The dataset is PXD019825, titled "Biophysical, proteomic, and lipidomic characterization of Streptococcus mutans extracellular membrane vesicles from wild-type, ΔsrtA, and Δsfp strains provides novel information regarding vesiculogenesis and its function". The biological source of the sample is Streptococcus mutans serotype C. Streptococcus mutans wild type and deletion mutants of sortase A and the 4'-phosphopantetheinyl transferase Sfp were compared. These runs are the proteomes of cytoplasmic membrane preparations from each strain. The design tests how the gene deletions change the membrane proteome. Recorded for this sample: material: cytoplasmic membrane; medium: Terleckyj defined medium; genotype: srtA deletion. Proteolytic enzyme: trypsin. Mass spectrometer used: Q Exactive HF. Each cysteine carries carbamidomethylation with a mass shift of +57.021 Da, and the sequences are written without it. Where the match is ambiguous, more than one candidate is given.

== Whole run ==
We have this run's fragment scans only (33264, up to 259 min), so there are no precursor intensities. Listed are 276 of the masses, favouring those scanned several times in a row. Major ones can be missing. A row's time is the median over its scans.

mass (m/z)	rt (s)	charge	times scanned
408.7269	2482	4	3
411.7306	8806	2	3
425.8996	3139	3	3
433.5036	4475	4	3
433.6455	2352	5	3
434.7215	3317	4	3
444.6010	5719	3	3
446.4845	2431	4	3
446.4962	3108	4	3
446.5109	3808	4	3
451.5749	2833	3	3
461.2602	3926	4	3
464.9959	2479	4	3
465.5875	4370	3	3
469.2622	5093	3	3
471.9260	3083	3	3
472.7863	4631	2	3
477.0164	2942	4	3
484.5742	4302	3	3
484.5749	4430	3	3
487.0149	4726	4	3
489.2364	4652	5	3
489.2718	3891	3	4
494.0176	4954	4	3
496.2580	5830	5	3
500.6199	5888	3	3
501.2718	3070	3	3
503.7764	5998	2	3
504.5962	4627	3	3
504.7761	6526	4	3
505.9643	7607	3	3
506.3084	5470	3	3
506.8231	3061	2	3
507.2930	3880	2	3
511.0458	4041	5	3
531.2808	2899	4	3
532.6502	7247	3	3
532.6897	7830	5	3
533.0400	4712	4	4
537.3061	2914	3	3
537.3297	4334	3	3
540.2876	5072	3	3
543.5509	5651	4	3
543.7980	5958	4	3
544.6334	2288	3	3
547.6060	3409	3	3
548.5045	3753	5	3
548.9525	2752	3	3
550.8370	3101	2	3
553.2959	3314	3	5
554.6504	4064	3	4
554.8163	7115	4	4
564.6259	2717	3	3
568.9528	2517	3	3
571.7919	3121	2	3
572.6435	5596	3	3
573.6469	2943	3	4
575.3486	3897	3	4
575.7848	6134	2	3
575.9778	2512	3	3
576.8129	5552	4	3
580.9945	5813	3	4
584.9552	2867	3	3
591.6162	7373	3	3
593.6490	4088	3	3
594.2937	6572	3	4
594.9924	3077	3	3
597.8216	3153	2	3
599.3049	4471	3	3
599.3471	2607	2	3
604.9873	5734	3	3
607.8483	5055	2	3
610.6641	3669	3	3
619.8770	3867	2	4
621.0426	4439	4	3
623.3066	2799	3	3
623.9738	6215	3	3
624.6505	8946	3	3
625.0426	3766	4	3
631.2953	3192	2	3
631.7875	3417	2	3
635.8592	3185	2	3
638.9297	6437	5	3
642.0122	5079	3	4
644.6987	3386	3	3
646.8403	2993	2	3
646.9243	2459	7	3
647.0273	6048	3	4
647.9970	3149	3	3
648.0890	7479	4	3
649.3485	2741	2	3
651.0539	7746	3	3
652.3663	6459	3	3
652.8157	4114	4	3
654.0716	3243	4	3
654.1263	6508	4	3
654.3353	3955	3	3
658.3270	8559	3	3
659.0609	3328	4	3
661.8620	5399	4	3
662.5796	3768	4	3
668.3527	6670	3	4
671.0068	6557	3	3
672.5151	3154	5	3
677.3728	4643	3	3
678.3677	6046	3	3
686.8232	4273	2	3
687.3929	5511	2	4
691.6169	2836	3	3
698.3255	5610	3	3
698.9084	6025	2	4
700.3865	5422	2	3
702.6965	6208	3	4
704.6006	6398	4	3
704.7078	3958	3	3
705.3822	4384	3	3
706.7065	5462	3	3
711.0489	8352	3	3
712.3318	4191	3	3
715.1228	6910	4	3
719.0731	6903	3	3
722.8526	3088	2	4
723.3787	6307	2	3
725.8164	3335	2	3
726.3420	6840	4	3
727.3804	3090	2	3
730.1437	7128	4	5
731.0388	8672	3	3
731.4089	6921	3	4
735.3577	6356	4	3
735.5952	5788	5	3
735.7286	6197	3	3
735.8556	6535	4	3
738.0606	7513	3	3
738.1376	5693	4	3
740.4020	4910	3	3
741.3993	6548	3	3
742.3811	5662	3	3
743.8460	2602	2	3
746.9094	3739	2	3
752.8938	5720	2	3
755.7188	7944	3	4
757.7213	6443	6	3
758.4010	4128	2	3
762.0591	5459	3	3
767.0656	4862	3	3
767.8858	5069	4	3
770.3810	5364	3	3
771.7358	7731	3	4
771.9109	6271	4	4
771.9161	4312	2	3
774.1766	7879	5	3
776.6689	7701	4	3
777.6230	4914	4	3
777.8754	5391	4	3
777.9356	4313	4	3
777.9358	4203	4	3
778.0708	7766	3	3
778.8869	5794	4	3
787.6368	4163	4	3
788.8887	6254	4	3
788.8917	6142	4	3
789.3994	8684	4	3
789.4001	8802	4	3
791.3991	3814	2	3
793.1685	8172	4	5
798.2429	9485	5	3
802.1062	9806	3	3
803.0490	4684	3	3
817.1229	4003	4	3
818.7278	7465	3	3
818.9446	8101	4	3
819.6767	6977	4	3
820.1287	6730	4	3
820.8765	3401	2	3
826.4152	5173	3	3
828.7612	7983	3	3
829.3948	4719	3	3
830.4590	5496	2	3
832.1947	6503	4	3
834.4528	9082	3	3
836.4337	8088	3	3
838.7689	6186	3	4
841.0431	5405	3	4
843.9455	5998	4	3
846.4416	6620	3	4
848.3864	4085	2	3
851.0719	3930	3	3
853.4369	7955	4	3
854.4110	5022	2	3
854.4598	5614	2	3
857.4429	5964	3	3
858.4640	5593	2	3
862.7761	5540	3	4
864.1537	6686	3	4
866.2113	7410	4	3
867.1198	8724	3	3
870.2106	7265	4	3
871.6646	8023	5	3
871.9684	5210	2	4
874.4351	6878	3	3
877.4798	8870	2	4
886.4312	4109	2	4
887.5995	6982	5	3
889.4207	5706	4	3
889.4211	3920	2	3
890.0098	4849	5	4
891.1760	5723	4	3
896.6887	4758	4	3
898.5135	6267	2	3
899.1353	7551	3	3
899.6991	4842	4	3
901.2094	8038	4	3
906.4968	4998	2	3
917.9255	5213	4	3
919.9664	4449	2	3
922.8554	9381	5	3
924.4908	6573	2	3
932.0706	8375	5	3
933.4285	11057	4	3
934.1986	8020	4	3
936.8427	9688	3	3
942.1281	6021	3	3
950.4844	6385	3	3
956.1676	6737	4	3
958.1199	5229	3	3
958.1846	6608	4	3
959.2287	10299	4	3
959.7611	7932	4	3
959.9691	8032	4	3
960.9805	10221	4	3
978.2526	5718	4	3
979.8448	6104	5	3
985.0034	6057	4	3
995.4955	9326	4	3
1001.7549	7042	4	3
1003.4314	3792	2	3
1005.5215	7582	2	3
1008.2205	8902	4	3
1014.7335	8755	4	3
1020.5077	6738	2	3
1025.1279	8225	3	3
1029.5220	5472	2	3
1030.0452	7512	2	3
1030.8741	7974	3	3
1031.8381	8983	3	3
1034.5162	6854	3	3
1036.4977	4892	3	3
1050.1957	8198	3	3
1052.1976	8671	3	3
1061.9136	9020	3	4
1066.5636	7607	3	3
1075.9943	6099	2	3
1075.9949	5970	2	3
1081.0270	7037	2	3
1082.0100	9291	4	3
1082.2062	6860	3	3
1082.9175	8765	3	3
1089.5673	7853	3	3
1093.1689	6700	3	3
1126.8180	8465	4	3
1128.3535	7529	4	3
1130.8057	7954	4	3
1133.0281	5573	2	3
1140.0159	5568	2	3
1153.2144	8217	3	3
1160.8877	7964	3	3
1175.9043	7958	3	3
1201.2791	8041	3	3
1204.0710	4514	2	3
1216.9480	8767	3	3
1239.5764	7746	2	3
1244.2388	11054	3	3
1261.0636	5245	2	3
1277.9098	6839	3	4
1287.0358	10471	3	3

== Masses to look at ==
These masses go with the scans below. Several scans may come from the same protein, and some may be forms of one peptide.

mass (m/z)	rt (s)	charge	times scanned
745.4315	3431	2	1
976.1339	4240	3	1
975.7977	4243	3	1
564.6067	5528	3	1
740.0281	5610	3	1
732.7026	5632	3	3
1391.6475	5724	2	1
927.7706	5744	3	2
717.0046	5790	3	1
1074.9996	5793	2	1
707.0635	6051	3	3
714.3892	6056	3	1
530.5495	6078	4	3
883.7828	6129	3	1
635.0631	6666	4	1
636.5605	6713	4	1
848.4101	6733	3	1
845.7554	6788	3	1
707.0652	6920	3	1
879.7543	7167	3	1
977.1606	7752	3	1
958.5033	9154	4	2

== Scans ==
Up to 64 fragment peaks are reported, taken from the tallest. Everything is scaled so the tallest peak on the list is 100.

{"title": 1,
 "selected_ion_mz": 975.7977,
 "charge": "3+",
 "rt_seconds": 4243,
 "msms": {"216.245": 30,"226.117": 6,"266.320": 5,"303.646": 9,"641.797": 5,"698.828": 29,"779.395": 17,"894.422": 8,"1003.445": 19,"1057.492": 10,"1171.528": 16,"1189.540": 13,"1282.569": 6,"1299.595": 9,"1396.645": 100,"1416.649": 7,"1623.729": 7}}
Match: KGTGPGAEM[Oxidation]TGWLNLPQNYDKEEFAR
Confidence in the match: 90%
Protein: Glucose-6-phosphate isomerase (pgi, Q9X670)
Fragment assignments: internal PQ (226.117) | y10-NH3^2 (641.797) | y11^2 (698.828) | y6 (779.395) | y7 (894.422) | b11 (1003.445) | y8 (1057.492) | y9 (1171.528) | b12 (1189.540) | y10-NH3 (1282.569) | y10 (1299.595) | y11 (1396.645) | b14 (1416.649)

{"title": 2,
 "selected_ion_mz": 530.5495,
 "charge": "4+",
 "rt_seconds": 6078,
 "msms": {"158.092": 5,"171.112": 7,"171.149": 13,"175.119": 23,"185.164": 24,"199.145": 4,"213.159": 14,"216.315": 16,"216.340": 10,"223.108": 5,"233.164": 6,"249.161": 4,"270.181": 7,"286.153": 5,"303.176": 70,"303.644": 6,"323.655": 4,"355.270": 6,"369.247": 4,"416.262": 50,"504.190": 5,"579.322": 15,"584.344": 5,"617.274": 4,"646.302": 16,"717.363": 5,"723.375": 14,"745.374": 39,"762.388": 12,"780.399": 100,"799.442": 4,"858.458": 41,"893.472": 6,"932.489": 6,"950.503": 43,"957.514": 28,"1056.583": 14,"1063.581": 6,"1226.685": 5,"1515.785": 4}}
Match: IKSDSDVLVVIGIGGSYLGAR
Confidence in the match: 99%
Protein: a variant or close relative of Glucose-6-phosphate isomerase (pgi, Q9X670)
Fragment assignments: y1-NH3 (158.092) | internal IG (171.112) | internal VV-CO (171.149) | y1 (175.119) | internal VL-CO (185.164) | internal VV (199.145) | internal VL (213.159) | internal VIG (270.181) | y3-NH3 (286.153) | y3 (303.176) | b6^2 (323.655) | internal VVIG (369.247) | y4 (416.262) | y5 (579.322) | b6 (646.302) | y7 (723.375) | b7 (745.374) | y8-H2O (762.388) | y8 (780.399) | b8 (858.458) | y9 (893.472) | y10-H2O (932.489) | y10 (950.503) | b9 (957.514) | b10 (1056.583) | y11 (1063.581) | b12 (1226.685)

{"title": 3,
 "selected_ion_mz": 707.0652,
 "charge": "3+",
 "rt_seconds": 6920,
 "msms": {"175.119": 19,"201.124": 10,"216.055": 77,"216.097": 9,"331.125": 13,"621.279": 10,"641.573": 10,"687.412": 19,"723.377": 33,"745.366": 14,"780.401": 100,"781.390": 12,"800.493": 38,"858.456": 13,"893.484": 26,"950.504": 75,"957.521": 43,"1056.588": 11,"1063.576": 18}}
Same neutral mass as scan 2, in a different charge state, but 14 min later. The peaks in common include scan 2's b9, b10, y1, y7, y8, y9, y10 and y11.
Match: IKSDSDVLVVIGIGGSYLGAR
Confidence in the match: 90%
Protein: a variant or close relative of Glucose-6-phosphate isomerase (pgi, Q9X670)
Fragment assignments: y1 (175.119) | y7 (723.377) | b7 (745.366) | y8 (780.401) | b8 (858.456) | y9 (893.484) | y10 (950.504) | b9 (957.521) | b10 (1056.588) | y11 (1063.576)

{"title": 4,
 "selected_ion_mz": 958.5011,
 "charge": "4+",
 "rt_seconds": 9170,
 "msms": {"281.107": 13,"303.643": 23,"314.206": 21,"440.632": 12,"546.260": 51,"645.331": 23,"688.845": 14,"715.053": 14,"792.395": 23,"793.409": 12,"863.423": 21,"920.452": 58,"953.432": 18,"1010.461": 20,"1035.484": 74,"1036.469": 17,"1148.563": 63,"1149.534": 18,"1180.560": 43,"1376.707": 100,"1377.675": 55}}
Match: SILLSMGQTVDIIDTNIKEGDVVQIIDGAFVGQEGR
Confidence in the match: 60%
Protein: Transcription termination/antitermination protein NusG (nusG, A0AAX1K2L3), if the peptide is right
Fragment assignments: b3 (314.206) | y5 (546.260) | y6 (645.331) | y7 (792.395) | y9 (920.452) | y10 (1035.484) | y11 (1148.563)

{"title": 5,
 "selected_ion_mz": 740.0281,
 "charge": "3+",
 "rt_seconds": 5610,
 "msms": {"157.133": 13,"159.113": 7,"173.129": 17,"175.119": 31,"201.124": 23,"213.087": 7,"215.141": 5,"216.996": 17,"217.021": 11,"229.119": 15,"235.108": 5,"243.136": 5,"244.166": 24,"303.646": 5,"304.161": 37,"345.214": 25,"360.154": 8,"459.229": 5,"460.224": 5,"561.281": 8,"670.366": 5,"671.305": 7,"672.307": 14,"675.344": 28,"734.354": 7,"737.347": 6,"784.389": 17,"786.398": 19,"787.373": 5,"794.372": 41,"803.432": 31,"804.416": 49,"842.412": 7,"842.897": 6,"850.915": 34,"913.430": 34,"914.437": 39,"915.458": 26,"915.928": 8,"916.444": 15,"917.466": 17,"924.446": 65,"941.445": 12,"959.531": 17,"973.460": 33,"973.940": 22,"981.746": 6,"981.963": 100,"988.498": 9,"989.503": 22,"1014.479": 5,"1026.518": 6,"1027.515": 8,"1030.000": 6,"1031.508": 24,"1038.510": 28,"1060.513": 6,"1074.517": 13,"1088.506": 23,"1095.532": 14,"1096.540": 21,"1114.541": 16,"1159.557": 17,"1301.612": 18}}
Match: unidentified

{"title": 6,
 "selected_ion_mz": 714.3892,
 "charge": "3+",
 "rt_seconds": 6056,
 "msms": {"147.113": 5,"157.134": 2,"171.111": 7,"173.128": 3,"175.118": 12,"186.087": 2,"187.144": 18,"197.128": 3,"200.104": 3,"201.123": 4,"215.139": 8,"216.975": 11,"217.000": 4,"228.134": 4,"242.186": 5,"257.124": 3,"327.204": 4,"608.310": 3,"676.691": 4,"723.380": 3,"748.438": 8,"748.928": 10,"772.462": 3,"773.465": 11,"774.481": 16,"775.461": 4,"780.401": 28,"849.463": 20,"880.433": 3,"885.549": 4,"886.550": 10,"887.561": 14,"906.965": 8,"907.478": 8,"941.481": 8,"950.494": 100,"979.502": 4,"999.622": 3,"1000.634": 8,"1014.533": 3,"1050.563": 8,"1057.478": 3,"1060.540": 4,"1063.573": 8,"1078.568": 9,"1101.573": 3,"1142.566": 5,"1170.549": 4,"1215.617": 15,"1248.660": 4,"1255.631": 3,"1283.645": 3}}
Compared with scan 3, this peptide measures about 21.97 Da heavier. Recurring here: that scan's y1, y7, y8, y10 and y11. Shifted by that mass: scan 3's b8 to 880.433, b9 to 979.502, b10 to 1078.568.
Match: IKSDSDVLVVIGIGGSYLGAR and a sodium ion in place of a proton (+21.982 Da), position not fixed by the fragments
Confidence in the match: 90%
Protein: a variant or close relative of Glucose-6-phosphate isomerase (pgi, Q9X670)
Fragment assignments: internal IG (171.111) | y1 (175.118) | internal GIG (228.134) | b2 (242.186) | y20^3 (676.691) | y7 (723.380) | y8 (780.401) | y17^2 (849.463) | b8 (880.433) | y18^2 (906.965) | y19-H2O^2 (941.481) | y10 (950.494) | b9 (979.502) | y20^2 (1014.533) | b10-H2O (1060.540) | y11 (1063.573) | b10 (1078.568) | b12 (1248.660)

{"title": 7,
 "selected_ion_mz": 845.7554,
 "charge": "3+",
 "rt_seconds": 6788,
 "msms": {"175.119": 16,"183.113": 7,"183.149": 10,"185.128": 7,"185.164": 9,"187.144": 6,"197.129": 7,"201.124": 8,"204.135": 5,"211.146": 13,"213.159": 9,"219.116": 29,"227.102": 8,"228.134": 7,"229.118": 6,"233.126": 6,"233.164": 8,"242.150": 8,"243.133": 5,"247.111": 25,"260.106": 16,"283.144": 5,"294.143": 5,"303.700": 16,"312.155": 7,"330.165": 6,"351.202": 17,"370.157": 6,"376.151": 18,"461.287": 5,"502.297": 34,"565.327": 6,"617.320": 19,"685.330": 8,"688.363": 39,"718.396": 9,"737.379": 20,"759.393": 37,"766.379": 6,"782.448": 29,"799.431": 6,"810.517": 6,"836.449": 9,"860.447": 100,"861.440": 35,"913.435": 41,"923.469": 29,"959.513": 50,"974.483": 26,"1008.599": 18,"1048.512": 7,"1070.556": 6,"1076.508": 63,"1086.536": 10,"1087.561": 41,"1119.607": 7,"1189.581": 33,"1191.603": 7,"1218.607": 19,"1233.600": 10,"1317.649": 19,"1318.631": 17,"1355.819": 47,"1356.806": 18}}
Match: FLASHELDYIQMQVTAADE[Methyl]ALR
Confidence in the match: 85%
Protein: Glucose-6-phosphate isomerase (pgi, Q9X670)
Fragment assignments: y1 (175.119) | internal VT-H2O (183.113) | internal LA (185.128) | internal VT (201.124) | internal QV (228.134) | internal LD (229.118) | a2 (233.164) | internal IQ (242.150) | internal EL (243.133) | internal QM (260.106) | y4 (502.297) | y5 (617.320) | b6 (685.330) | y6 (688.363) | y7 (759.393) | y8 (860.447) | b8 (913.435) | y9 (959.513) | a9 (1048.512) | y10-NH3 (1070.556) | b9 (1076.508) | y10 (1087.561) | b10 (1189.581) | y11 (1218.607) | b11 (1317.649)

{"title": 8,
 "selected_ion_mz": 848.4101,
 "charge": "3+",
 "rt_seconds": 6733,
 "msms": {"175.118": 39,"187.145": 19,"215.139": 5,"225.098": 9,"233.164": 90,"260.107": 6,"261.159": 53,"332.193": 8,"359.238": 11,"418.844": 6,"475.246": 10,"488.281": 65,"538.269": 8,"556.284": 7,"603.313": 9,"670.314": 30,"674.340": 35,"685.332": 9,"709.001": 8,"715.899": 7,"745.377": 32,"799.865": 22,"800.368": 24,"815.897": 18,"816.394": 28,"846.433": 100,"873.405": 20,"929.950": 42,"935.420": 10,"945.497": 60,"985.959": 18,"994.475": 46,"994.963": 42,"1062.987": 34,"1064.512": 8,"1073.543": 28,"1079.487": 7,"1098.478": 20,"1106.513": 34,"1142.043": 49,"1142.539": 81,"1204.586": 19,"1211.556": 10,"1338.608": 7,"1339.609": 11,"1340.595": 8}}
Match: FLASHELDYIQMQVTAADEALR and a sodium ion in place of a proton (+21.982 Da), position not fixed by the fragments
Confidence in the match: 90%
Protein: Glucose-6-phosphate isomerase (pgi, Q9X670)
Fragment assignments: y1 (175.118) | internal SH (225.098) | a2 (233.164) | internal QM (260.107) | b2 (261.159) | b3 (332.193) | y3 (359.238) | y4 (488.281) | b5-H2O (538.269) | b5 (556.284) | y5 (603.313) | b11^2 (670.314) | y6 (674.340) | b6 (685.332) | y7 (745.377) | b13^2 (799.865) | b13^2 isotope (800.368) | y8 (846.433) | y15^2 (873.405) | y16^2 (929.950) | b8 (935.420) | y9 (945.497) | y17-NH3^2 (985.959) | y17^2 (994.475) | y18^2 (1062.987) | y10 (1073.543) | b9 (1098.478) | y19^2 (1106.513) | y20^2 (1142.043) | y20^2 isotope (1142.539) | y11 (1204.586) | b10 (1211.556) | b11 (1339.609)

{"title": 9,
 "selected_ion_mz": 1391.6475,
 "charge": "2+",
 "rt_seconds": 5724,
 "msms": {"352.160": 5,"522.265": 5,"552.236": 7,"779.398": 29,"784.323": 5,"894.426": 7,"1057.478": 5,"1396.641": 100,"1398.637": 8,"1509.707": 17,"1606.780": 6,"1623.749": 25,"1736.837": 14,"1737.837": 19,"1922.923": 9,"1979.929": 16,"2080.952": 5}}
Match: GTGPGAEMTGWLNLPQNYDKEEFAR picked at isotope +1
Confidence in the match: 90%
Protein: Glucose-6-phosphate isomerase (pgi, Q9X670)
Fragment assignments: b5-H2O (352.160) | y4 (522.265) | b7-H2O (552.236) | y6 (779.398) | b9-H2O (784.323) | y7 (894.426) | y8 (1057.478) | y11 (1396.641) | y12 (1509.707) | y13-NH3 (1606.780) | y13 (1623.749) | y14 (1736.837) | y14 isotope (1737.837) | y15 (1922.923) | y16 (1979.929) | y17 (2080.952)

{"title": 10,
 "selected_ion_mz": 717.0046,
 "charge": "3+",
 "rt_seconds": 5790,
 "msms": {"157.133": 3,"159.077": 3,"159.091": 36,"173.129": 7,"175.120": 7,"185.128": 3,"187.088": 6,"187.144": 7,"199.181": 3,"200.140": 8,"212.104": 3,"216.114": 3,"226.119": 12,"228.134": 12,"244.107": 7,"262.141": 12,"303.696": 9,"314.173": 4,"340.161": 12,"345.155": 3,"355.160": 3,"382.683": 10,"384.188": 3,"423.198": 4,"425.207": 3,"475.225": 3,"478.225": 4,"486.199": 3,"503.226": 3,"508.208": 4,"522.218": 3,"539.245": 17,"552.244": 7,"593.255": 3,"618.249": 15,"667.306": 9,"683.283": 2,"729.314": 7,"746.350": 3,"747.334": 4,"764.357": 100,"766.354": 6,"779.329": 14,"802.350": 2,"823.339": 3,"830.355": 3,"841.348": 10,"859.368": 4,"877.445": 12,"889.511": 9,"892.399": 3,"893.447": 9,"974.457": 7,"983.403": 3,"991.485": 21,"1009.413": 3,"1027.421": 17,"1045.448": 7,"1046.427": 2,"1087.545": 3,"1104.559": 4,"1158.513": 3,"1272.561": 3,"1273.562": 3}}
Match: GTGPGAEMTGWLNLPQNYDK
Confidence in the match: 99%
Protein: Glucose-6-phosphate isomerase (pgi, Q9X670)
Fragment assignments: b2 (159.077) | imm(W) (159.091) | internal LN-CO (200.140) | internal GPG (212.104) | internal GW-CO (216.114) | internal PQ (226.119) | internal LN (228.134) | internal GW (244.107) | y2 (262.141) | internal PQN (340.161) | internal TGW (345.155) | internal PGAE (355.160) | y6^2 (382.683) | b6-H2O (423.198) | y3 (425.207) | internal PGAEM (486.199) | internal PQNY (503.226) | y4-NH3 (522.218) | y4 (539.245) | b7-H2O (552.244) | internal PQNYD (618.249) | y5 (667.306) | b8-H2O (683.283) | y6-H2O (746.350) | y6-NH3 (747.334) | y6 (764.357) | b9 (802.350) | b10-H2O (841.348) | b10 (859.368) | y7 (877.445) | y8-NH3 (974.457) | y8 (991.485) | b11-H2O (1027.421) | b11 (1045.448) | y9-NH3 (1087.545) | y9 (1104.559) | b12 (1158.513) | b13 (1272.561) | b13 isotope (1273.562)

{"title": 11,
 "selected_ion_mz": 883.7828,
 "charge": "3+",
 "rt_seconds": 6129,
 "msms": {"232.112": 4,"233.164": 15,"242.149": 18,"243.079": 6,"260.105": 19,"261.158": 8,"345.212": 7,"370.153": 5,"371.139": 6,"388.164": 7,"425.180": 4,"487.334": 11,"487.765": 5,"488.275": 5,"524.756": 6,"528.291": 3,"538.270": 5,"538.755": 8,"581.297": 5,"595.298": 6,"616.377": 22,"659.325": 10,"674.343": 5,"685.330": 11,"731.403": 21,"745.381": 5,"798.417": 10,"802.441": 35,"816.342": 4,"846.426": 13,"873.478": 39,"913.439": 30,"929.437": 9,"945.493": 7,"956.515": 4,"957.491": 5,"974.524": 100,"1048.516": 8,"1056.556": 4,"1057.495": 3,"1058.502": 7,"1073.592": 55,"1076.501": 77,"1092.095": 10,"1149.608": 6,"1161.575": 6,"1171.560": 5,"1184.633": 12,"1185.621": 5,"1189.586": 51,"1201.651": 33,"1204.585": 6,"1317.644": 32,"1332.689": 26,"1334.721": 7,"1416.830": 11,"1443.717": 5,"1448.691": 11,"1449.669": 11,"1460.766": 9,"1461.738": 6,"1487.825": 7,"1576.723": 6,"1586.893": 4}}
Relative to scan 7, this peptide measures about 114.08 Da heavier. The peaks in common include that scan's b6, b8, b9, b10 and b11. Shifted by that mass: that scan's y4 to 616.377 (y5 here), y5 to 731.403 (y6 here), y6 to 802.441 (y7 here), y7 to 873.478 (y8 here), y8 to 974.524 (y9 here).
Match: FLASHELDYIQMQVTAADEALRK
Confidence in the match: 99%
Protein: Glucose-6-phosphate isomerase (pgi, Q9X670)
Fragment assignments: internal QM-CO (232.112) | a2 (233.164) | internal IQ (242.149) | internal QM (260.105) | b2 (261.158) | internal QMQ (388.164) | internal ASHE (425.180) | y4 (487.334) | y9^2 (487.765) | y10-H2O^2 (528.291) | b5-H2O (538.270) | b9^2 (538.755) | b10^2 (595.298) | y5 (616.377) | b11^2 (659.325) | b6 (685.330) | y6 (731.403) | b7 (798.417) | y7 (802.441) | y8 (873.478) | b8 (913.439) | y9-H2O (956.515) | y9-NH3 (957.491) | y9 (974.524) | y10-NH3 (1056.556) | y10 (1073.592) | b9 (1076.501) | y11-NH3 (1184.633) | b10 (1189.586) | y11 (1201.651) | b11 (1317.644) | y12 (1332.689) | y13-NH3 (1443.717) | b12 (1448.691)

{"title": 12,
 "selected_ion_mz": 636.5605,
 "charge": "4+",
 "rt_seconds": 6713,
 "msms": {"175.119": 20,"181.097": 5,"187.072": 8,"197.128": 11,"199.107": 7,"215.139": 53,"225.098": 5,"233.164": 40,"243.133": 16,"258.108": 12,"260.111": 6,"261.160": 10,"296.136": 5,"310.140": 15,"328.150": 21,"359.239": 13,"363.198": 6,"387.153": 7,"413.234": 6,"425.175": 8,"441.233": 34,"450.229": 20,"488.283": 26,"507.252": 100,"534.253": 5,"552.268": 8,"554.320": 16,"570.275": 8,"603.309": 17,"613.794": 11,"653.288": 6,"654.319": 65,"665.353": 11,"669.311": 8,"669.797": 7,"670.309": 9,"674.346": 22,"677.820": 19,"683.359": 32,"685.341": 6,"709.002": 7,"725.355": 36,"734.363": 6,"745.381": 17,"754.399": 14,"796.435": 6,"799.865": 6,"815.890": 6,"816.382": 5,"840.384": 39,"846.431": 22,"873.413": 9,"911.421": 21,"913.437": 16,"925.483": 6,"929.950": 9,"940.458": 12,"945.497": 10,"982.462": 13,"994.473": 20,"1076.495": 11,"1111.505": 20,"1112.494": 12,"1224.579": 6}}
The same neutral mass and time as scan 8, whose y5, y6, y7, y8, y9, y15^2, y16^2 and y17^2 are here too. So it is probably the same peptide, though this scan can't settle it alone.
Match: none found

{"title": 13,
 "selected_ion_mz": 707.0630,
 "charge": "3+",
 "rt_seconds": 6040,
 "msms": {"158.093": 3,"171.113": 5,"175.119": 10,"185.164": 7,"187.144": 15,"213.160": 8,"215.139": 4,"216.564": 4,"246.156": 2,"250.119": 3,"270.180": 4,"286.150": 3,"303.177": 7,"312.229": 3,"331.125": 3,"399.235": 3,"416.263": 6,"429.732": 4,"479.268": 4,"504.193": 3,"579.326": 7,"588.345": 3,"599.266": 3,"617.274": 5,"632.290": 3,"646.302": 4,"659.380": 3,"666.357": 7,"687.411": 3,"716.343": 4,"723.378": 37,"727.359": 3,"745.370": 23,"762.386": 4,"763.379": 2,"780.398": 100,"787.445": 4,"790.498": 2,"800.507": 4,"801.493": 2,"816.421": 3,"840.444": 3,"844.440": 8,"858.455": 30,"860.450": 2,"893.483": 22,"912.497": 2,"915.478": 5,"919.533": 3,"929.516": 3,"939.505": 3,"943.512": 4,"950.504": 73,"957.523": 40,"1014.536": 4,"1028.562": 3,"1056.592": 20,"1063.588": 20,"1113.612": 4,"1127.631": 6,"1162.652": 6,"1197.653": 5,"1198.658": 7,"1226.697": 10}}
Same neutral mass as scan 2, at another charge. Recurring here: scan 2's y3, y4, y5, y7, y8, y9, y10 and y11.
Match: IKSDSDVLVVIGIGGSYLGAR
Confidence in the match: 99%
Protein: a variant or close relative of Glucose-6-phosphate isomerase (pgi, Q9X670)
Fragment assignments: y1-NH3 (158.093) | internal IG (171.113) | y1 (175.119) | internal VL-CO (185.164) | internal VL (213.160) | y2 (246.156) | internal VIG (270.180) | y3-NH3 (286.150) | y3 (303.177) | internal VLV (312.229) | y4-NH3 (399.235) | y4 (416.263) | b8^2 (429.732) | b9^2 (479.268) | y5 (579.326) | b6 (646.302) | y6 (666.357) | y7 (723.378) | b7-H2O (727.359) | b7 (745.370) | y8-H2O (762.386) | y8-NH3 (763.379) | y8 (780.398) | b8-H2O (840.444) | b8 (858.455) | y9 (893.483) | y19^2 (939.505) | y10 (950.504) | b9 (957.523) | b10 (1056.592) | y11 (1063.588) | y12 (1162.652) | b12 (1226.697)

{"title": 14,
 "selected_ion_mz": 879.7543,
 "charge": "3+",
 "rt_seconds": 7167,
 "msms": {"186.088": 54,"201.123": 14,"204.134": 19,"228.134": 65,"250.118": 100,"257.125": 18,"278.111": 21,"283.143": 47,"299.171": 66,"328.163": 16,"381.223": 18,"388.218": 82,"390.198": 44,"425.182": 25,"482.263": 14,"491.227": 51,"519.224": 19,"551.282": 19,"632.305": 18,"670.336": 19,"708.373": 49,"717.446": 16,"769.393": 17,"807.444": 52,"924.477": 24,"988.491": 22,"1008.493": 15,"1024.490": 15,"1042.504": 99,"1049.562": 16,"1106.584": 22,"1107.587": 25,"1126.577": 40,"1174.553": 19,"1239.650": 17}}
Match: NYFGGEIVQQLNTMGTDVTSSTFK
Confidence in the match: 90%
Protein: Aquaporin family protein (IGS65_005880, A0AAX1K0R9)
Fragment assignments: a2 (250.118) | b2 (278.111) | b3 (425.182) | y4 (482.263) | y5-H2O (551.282) | y6 (670.336) | b9 (1008.493) | y10-H2O (1024.490) | y10 (1042.504)

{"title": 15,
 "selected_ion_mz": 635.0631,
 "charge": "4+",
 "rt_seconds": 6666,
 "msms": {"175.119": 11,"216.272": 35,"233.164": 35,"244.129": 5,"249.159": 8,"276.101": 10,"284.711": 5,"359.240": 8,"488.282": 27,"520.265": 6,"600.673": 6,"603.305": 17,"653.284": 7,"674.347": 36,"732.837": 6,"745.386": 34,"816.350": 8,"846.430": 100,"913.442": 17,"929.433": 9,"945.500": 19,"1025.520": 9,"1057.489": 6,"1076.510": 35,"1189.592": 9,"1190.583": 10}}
Compared with scan 7, the neutral mass is about 1.98 Da heavier. Recurring here: scan 7's b8, b9, b10 and y1.
Match: FLASHELDYIQM[Oxidation]QVTAADEALR
Confidence in the match: 99%
Protein: Glucose-6-phosphate isomerase (pgi, Q9X670)
Fragment assignments: y1 (175.119) | a2 (233.164) | internal TAA (244.129) | internal QM[Oxidation] (276.101) | y3 (359.240) | y4 (488.282) | y5 (603.305) | y6 (674.347) | b12^2 (732.837) | y7 (745.386) | y8 (846.430) | b8 (913.442) | y9 (945.500) | b9 (1076.510) | b10 (1189.592)

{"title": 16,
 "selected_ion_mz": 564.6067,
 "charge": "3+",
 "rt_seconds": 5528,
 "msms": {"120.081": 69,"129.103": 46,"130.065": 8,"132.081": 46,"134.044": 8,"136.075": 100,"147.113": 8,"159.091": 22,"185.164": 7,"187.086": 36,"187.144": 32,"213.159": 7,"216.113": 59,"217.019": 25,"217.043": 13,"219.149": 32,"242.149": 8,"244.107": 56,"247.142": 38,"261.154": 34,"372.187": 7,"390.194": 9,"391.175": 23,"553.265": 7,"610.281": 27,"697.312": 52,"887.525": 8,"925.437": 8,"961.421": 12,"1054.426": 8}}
Match: GWFVLQTYSGYENK
Confidence in the match: 99%
Protein: Transcription termination/antitermination protein NusG (nusG, A0AAX1K2L3)
Fragment assignments: imm(F) (120.081) | y1-H2O (129.103) | imm(Y) (136.075) | y1 (147.113) | imm(W) (159.091) | internal VL-CO (185.164) | y3-NH3^2 (187.086) | internal VL (213.159) | a2 (216.113) | internal FV-CO (219.149) | internal LQ (242.149) | b2 (244.107) | internal FV (247.142) | y2 (261.154) | y3-H2O (372.187) | y3 (390.194) | b3 (391.175) | y5 (610.281) | y6 (697.312) | y8 (961.421)

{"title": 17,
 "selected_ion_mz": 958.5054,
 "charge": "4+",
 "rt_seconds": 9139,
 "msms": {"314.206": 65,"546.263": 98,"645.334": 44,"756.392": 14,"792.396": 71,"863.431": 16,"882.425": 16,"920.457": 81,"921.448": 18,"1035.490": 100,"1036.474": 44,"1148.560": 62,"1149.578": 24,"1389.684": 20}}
Match: SILLSMGQTVDIIDTNIKEGDVVQIIDGAFVGQEGR
Confidence in the match: 60%
Protein: Transcription termination/antitermination protein NusG (nusG, A0AAX1K2L3), if the peptide is right
Fragment assignments: b3 (314.206) | y5 (546.263) | y6 (645.334) | y7 (792.396) | y8 (863.431) | y9 (920.457) | y10 (1035.490) | y11 (1148.560)

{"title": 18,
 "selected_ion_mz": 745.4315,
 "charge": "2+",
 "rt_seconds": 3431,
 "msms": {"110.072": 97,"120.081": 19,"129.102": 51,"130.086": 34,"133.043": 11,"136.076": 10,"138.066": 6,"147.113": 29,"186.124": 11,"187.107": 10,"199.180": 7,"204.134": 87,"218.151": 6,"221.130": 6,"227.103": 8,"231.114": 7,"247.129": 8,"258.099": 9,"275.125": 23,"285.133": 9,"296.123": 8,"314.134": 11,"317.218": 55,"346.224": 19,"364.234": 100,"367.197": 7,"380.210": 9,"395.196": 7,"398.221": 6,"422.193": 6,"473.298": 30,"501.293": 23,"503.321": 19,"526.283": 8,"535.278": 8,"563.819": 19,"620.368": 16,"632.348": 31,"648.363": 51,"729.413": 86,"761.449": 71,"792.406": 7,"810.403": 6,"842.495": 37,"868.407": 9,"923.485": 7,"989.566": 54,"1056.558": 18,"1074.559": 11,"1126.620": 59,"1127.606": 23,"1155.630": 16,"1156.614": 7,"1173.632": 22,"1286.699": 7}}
Match: LLHHFLPESVLGK
Confidence in the match: 99%
Protein: Aquaporin family protein (IGS65_005880, A0AAX1K0R9)
Fragment assignments: imm(H) (110.072) | imm(F) (120.081) | y1-H2O (129.102) | y1-NH3 (130.086) | y1 (147.113) | y2-H2O (186.124) | y2-NH3 (187.107) | a2 (199.180) | y2 (204.134) | internal PE (227.103) | internal HH-CO (247.129) | internal HH (275.125) | internal HF (285.133) | internal PES-H2O (296.123) | internal PES (314.134) | y3 (317.218) | b3-H2O (346.224) | b3 (364.234) | internal HFL (398.221) | internal HHF (422.193) | a4 (473.298) | b4 (501.293) | y5 (503.321) | internal PESVL (526.283) | internal LHHF (535.278) | y10^2 (563.819) | a5 (620.368) | y11^2 (632.348) | b5 (648.363) | y7 (729.413) | b6 (761.449) | y8 (842.495) | y9 (989.566) | b9-H2O (1056.558) | b9 (1074.559) | y10 (1126.620) | b10-H2O (1155.630) | b10 (1173.632)

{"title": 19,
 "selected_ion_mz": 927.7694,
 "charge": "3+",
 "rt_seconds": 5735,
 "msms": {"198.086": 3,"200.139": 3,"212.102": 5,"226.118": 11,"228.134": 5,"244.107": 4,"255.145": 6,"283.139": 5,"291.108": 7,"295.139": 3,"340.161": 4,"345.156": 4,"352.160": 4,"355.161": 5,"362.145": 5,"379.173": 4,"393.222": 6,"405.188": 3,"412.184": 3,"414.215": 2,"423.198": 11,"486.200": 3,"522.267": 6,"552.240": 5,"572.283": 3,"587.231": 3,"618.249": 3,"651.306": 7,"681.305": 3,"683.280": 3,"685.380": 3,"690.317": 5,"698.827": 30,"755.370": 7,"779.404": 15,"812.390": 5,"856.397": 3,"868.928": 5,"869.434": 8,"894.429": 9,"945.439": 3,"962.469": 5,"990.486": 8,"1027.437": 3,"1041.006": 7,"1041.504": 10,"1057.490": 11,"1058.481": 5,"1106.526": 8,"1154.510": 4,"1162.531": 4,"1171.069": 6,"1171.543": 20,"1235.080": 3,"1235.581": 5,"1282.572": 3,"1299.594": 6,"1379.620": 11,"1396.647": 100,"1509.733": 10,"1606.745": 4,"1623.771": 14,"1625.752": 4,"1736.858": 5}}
Against scan 10, the neutral mass is about 632.29 Da heavier. Shifted by that mass: that scan's y2 to 894.429 (y7 here), y3 to 1057.490 (y8 here), y4 to 1171.543 (y9 here), y5 to 1299.594 (y10 here), y6 to 1396.647 (y11 here).
Match: GTGPGAEMTGWLNLPQNYDKEEFAR
Confidence in the match: 99%
Protein: Glucose-6-phosphate isomerase (pgi, Q9X670)
Fragment assignments: b3-H2O (198.086) | internal LN-CO (200.139) | internal GPG (212.102) | internal PQ (226.118) | internal LN (228.134) | internal GW (244.107) | internal GPGA (283.139) | b4-H2O (295.139) | internal PQN (340.161) | internal TGW (345.156) | b5-H2O (352.160) | internal PGAE (355.161) | y3 (393.222) | internal WLN (414.215) | b6-H2O (423.198) | internal PGAEM (486.200) | y4 (522.267) | b7-H2O (552.240) | internal PQNYD (618.249) | y5 (651.306) | b8-H2O (683.280) | y11-NH3^2 (690.317) | y11^2 (698.827) | y12^2 (755.370) | y6 (779.404) | y13^2 (812.390) | y14^2 (868.928) | y14^2 isotope (869.434) | y7 (894.429) | y16^2 (990.486) | b11-H2O (1027.437) | y17^2 (1041.006) | y17^2 isotope (1041.504) | y8 (1057.490) | y18^2 (1106.526) | y9-NH3 (1154.510) | y19-NH3^2 (1162.531) | y9 (1171.543) | y21^2 (1235.080) | y21^2 isotope (1235.581) | y10-NH3 (1282.572) | y10 (1299.594) | y11-NH3 (1379.620) | y11 (1396.647) | y12 (1509.733) | y13-NH3 (1606.745) | y13 (1623.771) | y14 (1736.858)

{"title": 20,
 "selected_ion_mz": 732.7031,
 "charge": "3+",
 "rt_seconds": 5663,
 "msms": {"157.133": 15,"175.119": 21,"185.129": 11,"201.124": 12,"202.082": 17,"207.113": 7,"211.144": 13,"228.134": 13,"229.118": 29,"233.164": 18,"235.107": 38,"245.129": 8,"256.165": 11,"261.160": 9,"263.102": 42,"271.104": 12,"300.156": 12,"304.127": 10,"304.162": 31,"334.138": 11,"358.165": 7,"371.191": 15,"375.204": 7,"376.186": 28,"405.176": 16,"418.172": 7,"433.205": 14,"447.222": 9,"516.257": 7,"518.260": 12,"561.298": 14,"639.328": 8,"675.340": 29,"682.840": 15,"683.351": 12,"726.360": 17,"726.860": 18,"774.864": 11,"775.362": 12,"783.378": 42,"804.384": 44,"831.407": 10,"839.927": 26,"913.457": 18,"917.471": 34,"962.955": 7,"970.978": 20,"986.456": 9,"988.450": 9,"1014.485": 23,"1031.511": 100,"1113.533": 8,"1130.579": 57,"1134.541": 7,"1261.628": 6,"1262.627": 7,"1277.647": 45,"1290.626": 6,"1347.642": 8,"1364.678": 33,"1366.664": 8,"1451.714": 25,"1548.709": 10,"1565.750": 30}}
Match: AAIDFLNSSFVNLENKEER
Confidence in the match: 99%
Protein: Glucose-6-phosphate isomerase (pgi, Q9X670)
Fragment assignments: internal AI-CO (157.133) | y1 (175.119) | internal AI (185.129) | internal ID-CO (201.124) | internal NS (202.082) | internal SF-CO (207.113) | internal LN (228.134) | internal ID (229.118) | internal FL-CO (233.164) | internal SF (235.107) | b3 (256.165) | internal FL (261.160) | internal DF (263.102) | internal AID (300.156) | y2 (304.162) | b4 (371.191) | internal FLN (375.204) | internal IDF (376.186) | y3 (433.205) | internal AIDF (447.222) | y8^2 (516.257) | b5 (518.260) | y4 (561.298) | y10^2 (639.328) | y5 (675.340) | y11^2 (682.840) | y12^2 (726.360) | y12^2 isotope (726.860) | y13-NH3^2 (774.864) | y13-NH3^2 isotope (775.362) | y13^2 (783.378) | y6 (804.384) | y14-NH3^2 (831.407) | y14^2 (839.927) | y15^2 (913.457) | y7 (917.471) | y16^2 (970.978) | y8-NH3 (1014.485) | y8 (1031.511) | y9 (1130.579) | b12-H2O (1261.628) | b12-H2O isotope (1262.627) | y10 (1277.647) | y11-NH3 (1347.642) | y11 (1364.678) | y12 (1451.714) | y13 (1565.750)

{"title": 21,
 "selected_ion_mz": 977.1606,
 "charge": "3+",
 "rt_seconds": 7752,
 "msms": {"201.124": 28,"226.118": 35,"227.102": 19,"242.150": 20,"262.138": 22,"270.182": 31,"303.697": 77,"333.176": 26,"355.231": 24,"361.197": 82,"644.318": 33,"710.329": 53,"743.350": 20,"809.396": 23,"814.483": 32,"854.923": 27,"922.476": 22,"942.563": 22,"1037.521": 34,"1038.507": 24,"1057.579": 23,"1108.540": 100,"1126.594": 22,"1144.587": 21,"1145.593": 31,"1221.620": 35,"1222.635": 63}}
Match: KAPQILYAGN[Deamidated]SISSNYLADLVDYVADK
Confidence in the match: 70%
Runners-up: KAPQ[Deamidated]ILYAGNSISSNYLADLVDYVADK (10%)
Protein: Glucose-6-phosphate isomerase (pgi, Q9X670), if the peptide is right
Fragment assignments, taking the likeliest candidate: internal PQ (226.118) | internal QI (242.150) | y2 (262.138) | y3 (333.176) | internal QIL (355.231) | y6 (710.329) | y7 (809.396) | b7 (814.483) | b16^2 (854.923) | y8 (922.476) | y9 (1037.521) | b10 (1057.579) | y10 (1108.540) | b11-H2O (1126.594) | b11 (1144.587) | y11 (1221.620)

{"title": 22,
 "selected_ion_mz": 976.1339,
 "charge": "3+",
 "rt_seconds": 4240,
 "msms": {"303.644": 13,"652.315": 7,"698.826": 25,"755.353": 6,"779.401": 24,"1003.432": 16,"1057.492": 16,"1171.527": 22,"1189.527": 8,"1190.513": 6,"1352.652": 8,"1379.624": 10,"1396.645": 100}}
Match: KGTGPGAEM[Oxidation]TGWLNLPQNYDKEEFAR picked at isotope +1
Confidence in the match: 55%
Protein: Glucose-6-phosphate isomerase (pgi, Q9X670), if the peptide is right
Fragment assignments: y11^2 (698.826) | y6 (779.401) | y8 (1057.492) | y9 (1171.527) | b12 (1189.527) | b14-CH4SO (1352.652) | y11-NH3 (1379.624) | y11 (1396.645)

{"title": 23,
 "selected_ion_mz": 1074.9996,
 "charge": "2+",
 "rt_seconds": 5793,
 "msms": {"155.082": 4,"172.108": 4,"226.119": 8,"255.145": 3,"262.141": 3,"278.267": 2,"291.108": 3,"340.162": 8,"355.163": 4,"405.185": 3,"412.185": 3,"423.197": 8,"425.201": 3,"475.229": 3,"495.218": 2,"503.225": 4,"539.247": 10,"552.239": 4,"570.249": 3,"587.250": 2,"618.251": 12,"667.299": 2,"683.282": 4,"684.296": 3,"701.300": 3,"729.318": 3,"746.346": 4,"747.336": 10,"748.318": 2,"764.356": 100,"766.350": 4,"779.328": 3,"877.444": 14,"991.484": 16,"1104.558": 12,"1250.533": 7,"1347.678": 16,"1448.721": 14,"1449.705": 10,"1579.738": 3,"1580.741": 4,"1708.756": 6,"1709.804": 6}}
Same neutral mass as scan 10, at another charge and at about the same time. The peaks in common include that scan's y2, y3, y4, y5, y6, y7, y8 and y9.
Match: GTGPGAEMTGWLNLPQNYDK
Confidence in the match: 99%
Protein: Glucose-6-phosphate isomerase (pgi, Q9X670)
Fragment assignments: internal GP (155.082) | internal PQ (226.119) | y2 (262.141) | internal PQN (340.162) | internal PGAE (355.163) | b6-H2O (423.197) | y3 (425.201) | internal PQNY (503.225) | y4 (539.247) | b7-H2O (552.239) | b7 (570.249) | internal PGAEMT (587.250) | internal PQNYD (618.251) | y5 (667.299) | b8-H2O (683.282) | b8 (701.300) | y6-H2O (746.346) | y6-NH3 (747.336) | y6 (764.356) | y7 (877.444) | y8 (991.484) | y9 (1104.558) | y11 (1347.678) | y12 (1448.721) | y13 (1579.738) | y13 isotope (1580.741)

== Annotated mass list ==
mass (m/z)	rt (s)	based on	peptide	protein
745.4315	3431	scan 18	LLHHFLPESVLGK	Aquaporin family protein (A0AAX1K0R9)
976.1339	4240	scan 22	KGTGPGAEM[Oxidation]TGWLNLPQNYDKEEFAR picked at isotope +1 (uncertain)	pgi, if the peptide is right
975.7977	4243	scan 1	KGTGPGAEM[Oxidation]TGWLNLPQNYDKEEFAR	pgi
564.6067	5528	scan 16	GWFVLQTYSGYENK	nusG
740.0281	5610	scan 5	not assigned	-
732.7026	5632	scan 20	AAIDFLNSSFVNLENKEER	pgi
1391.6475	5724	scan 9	GTGPGAEMTGWLNLPQNYDKEEFAR picked at isotope +1	pgi
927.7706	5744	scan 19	GTGPGAEMTGWLNLPQNYDKEEFAR	pgi
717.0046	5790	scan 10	GTGPGAEMTGWLNLPQNYDK	pgi
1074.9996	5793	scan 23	GTGPGAEMTGWLNLPQNYDK	pgi
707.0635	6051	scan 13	IKSDSDVLVVIGIGGSYLGAR	a variant or close relative of pgi
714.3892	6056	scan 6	IKSDSDVLVVIGIGGSYLGAR and a sodium ion in place of a proton (+21.982 Da), position not fixed by the fragments	a variant or close relative of pgi
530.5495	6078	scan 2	IKSDSDVLVVIGIGGSYLGAR	a variant or close relative of pgi
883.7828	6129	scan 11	FLASHELDYIQMQVTAADEALRK	pgi
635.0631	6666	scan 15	FLASHELDYIQM[Oxidation]QVTAADEALR	pgi
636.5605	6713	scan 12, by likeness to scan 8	FLASHELDYIQMQVTAADEALR with a sodium ion in place of a proton (+21.982 Da); the site is not settled	pgi
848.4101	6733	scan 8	FLASHELDYIQMQVTAADEALR and a sodium ion in place of a proton (+21.982 Da), position not fixed by the fragments	pgi
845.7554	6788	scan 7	FLASHELDYIQMQVTAADE[Methyl]ALR	pgi
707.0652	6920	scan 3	IKSDSDVLVVIGIGGSYLGAR	a variant or close relative of pgi
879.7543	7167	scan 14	NYFGGEIVQQLNTMGTDVTSSTFK	Aquaporin family protein (A0AAX1K0R9)
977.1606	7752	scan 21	KAPQILYAGN[Deamidated]SISSNYLADLVDYVADK (uncertain)	pgi, if the peptide is right
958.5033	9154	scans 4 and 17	SILLSMGQTVDIIDTNIKEGDVVQIIDGAFVGQEGR (uncertain)	nusG, if the peptide is right

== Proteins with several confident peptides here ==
- Scans 1, 2, 3, 6, 7, 8, 9, 10, 11, 13, 15, 19, 20 and 23: 7 peptides of Glucose-6-phosphate isomerase (pgi, Q9X670) or of its close relatives. Scans 21 and 22 may belong here too.
- Scans 14 and 18: 2 peptides of Aquaporin family protein (IGS65_005880, A0AAX1K0R9). These scans cover residues 168-191 and 243-255 of its 289 residues.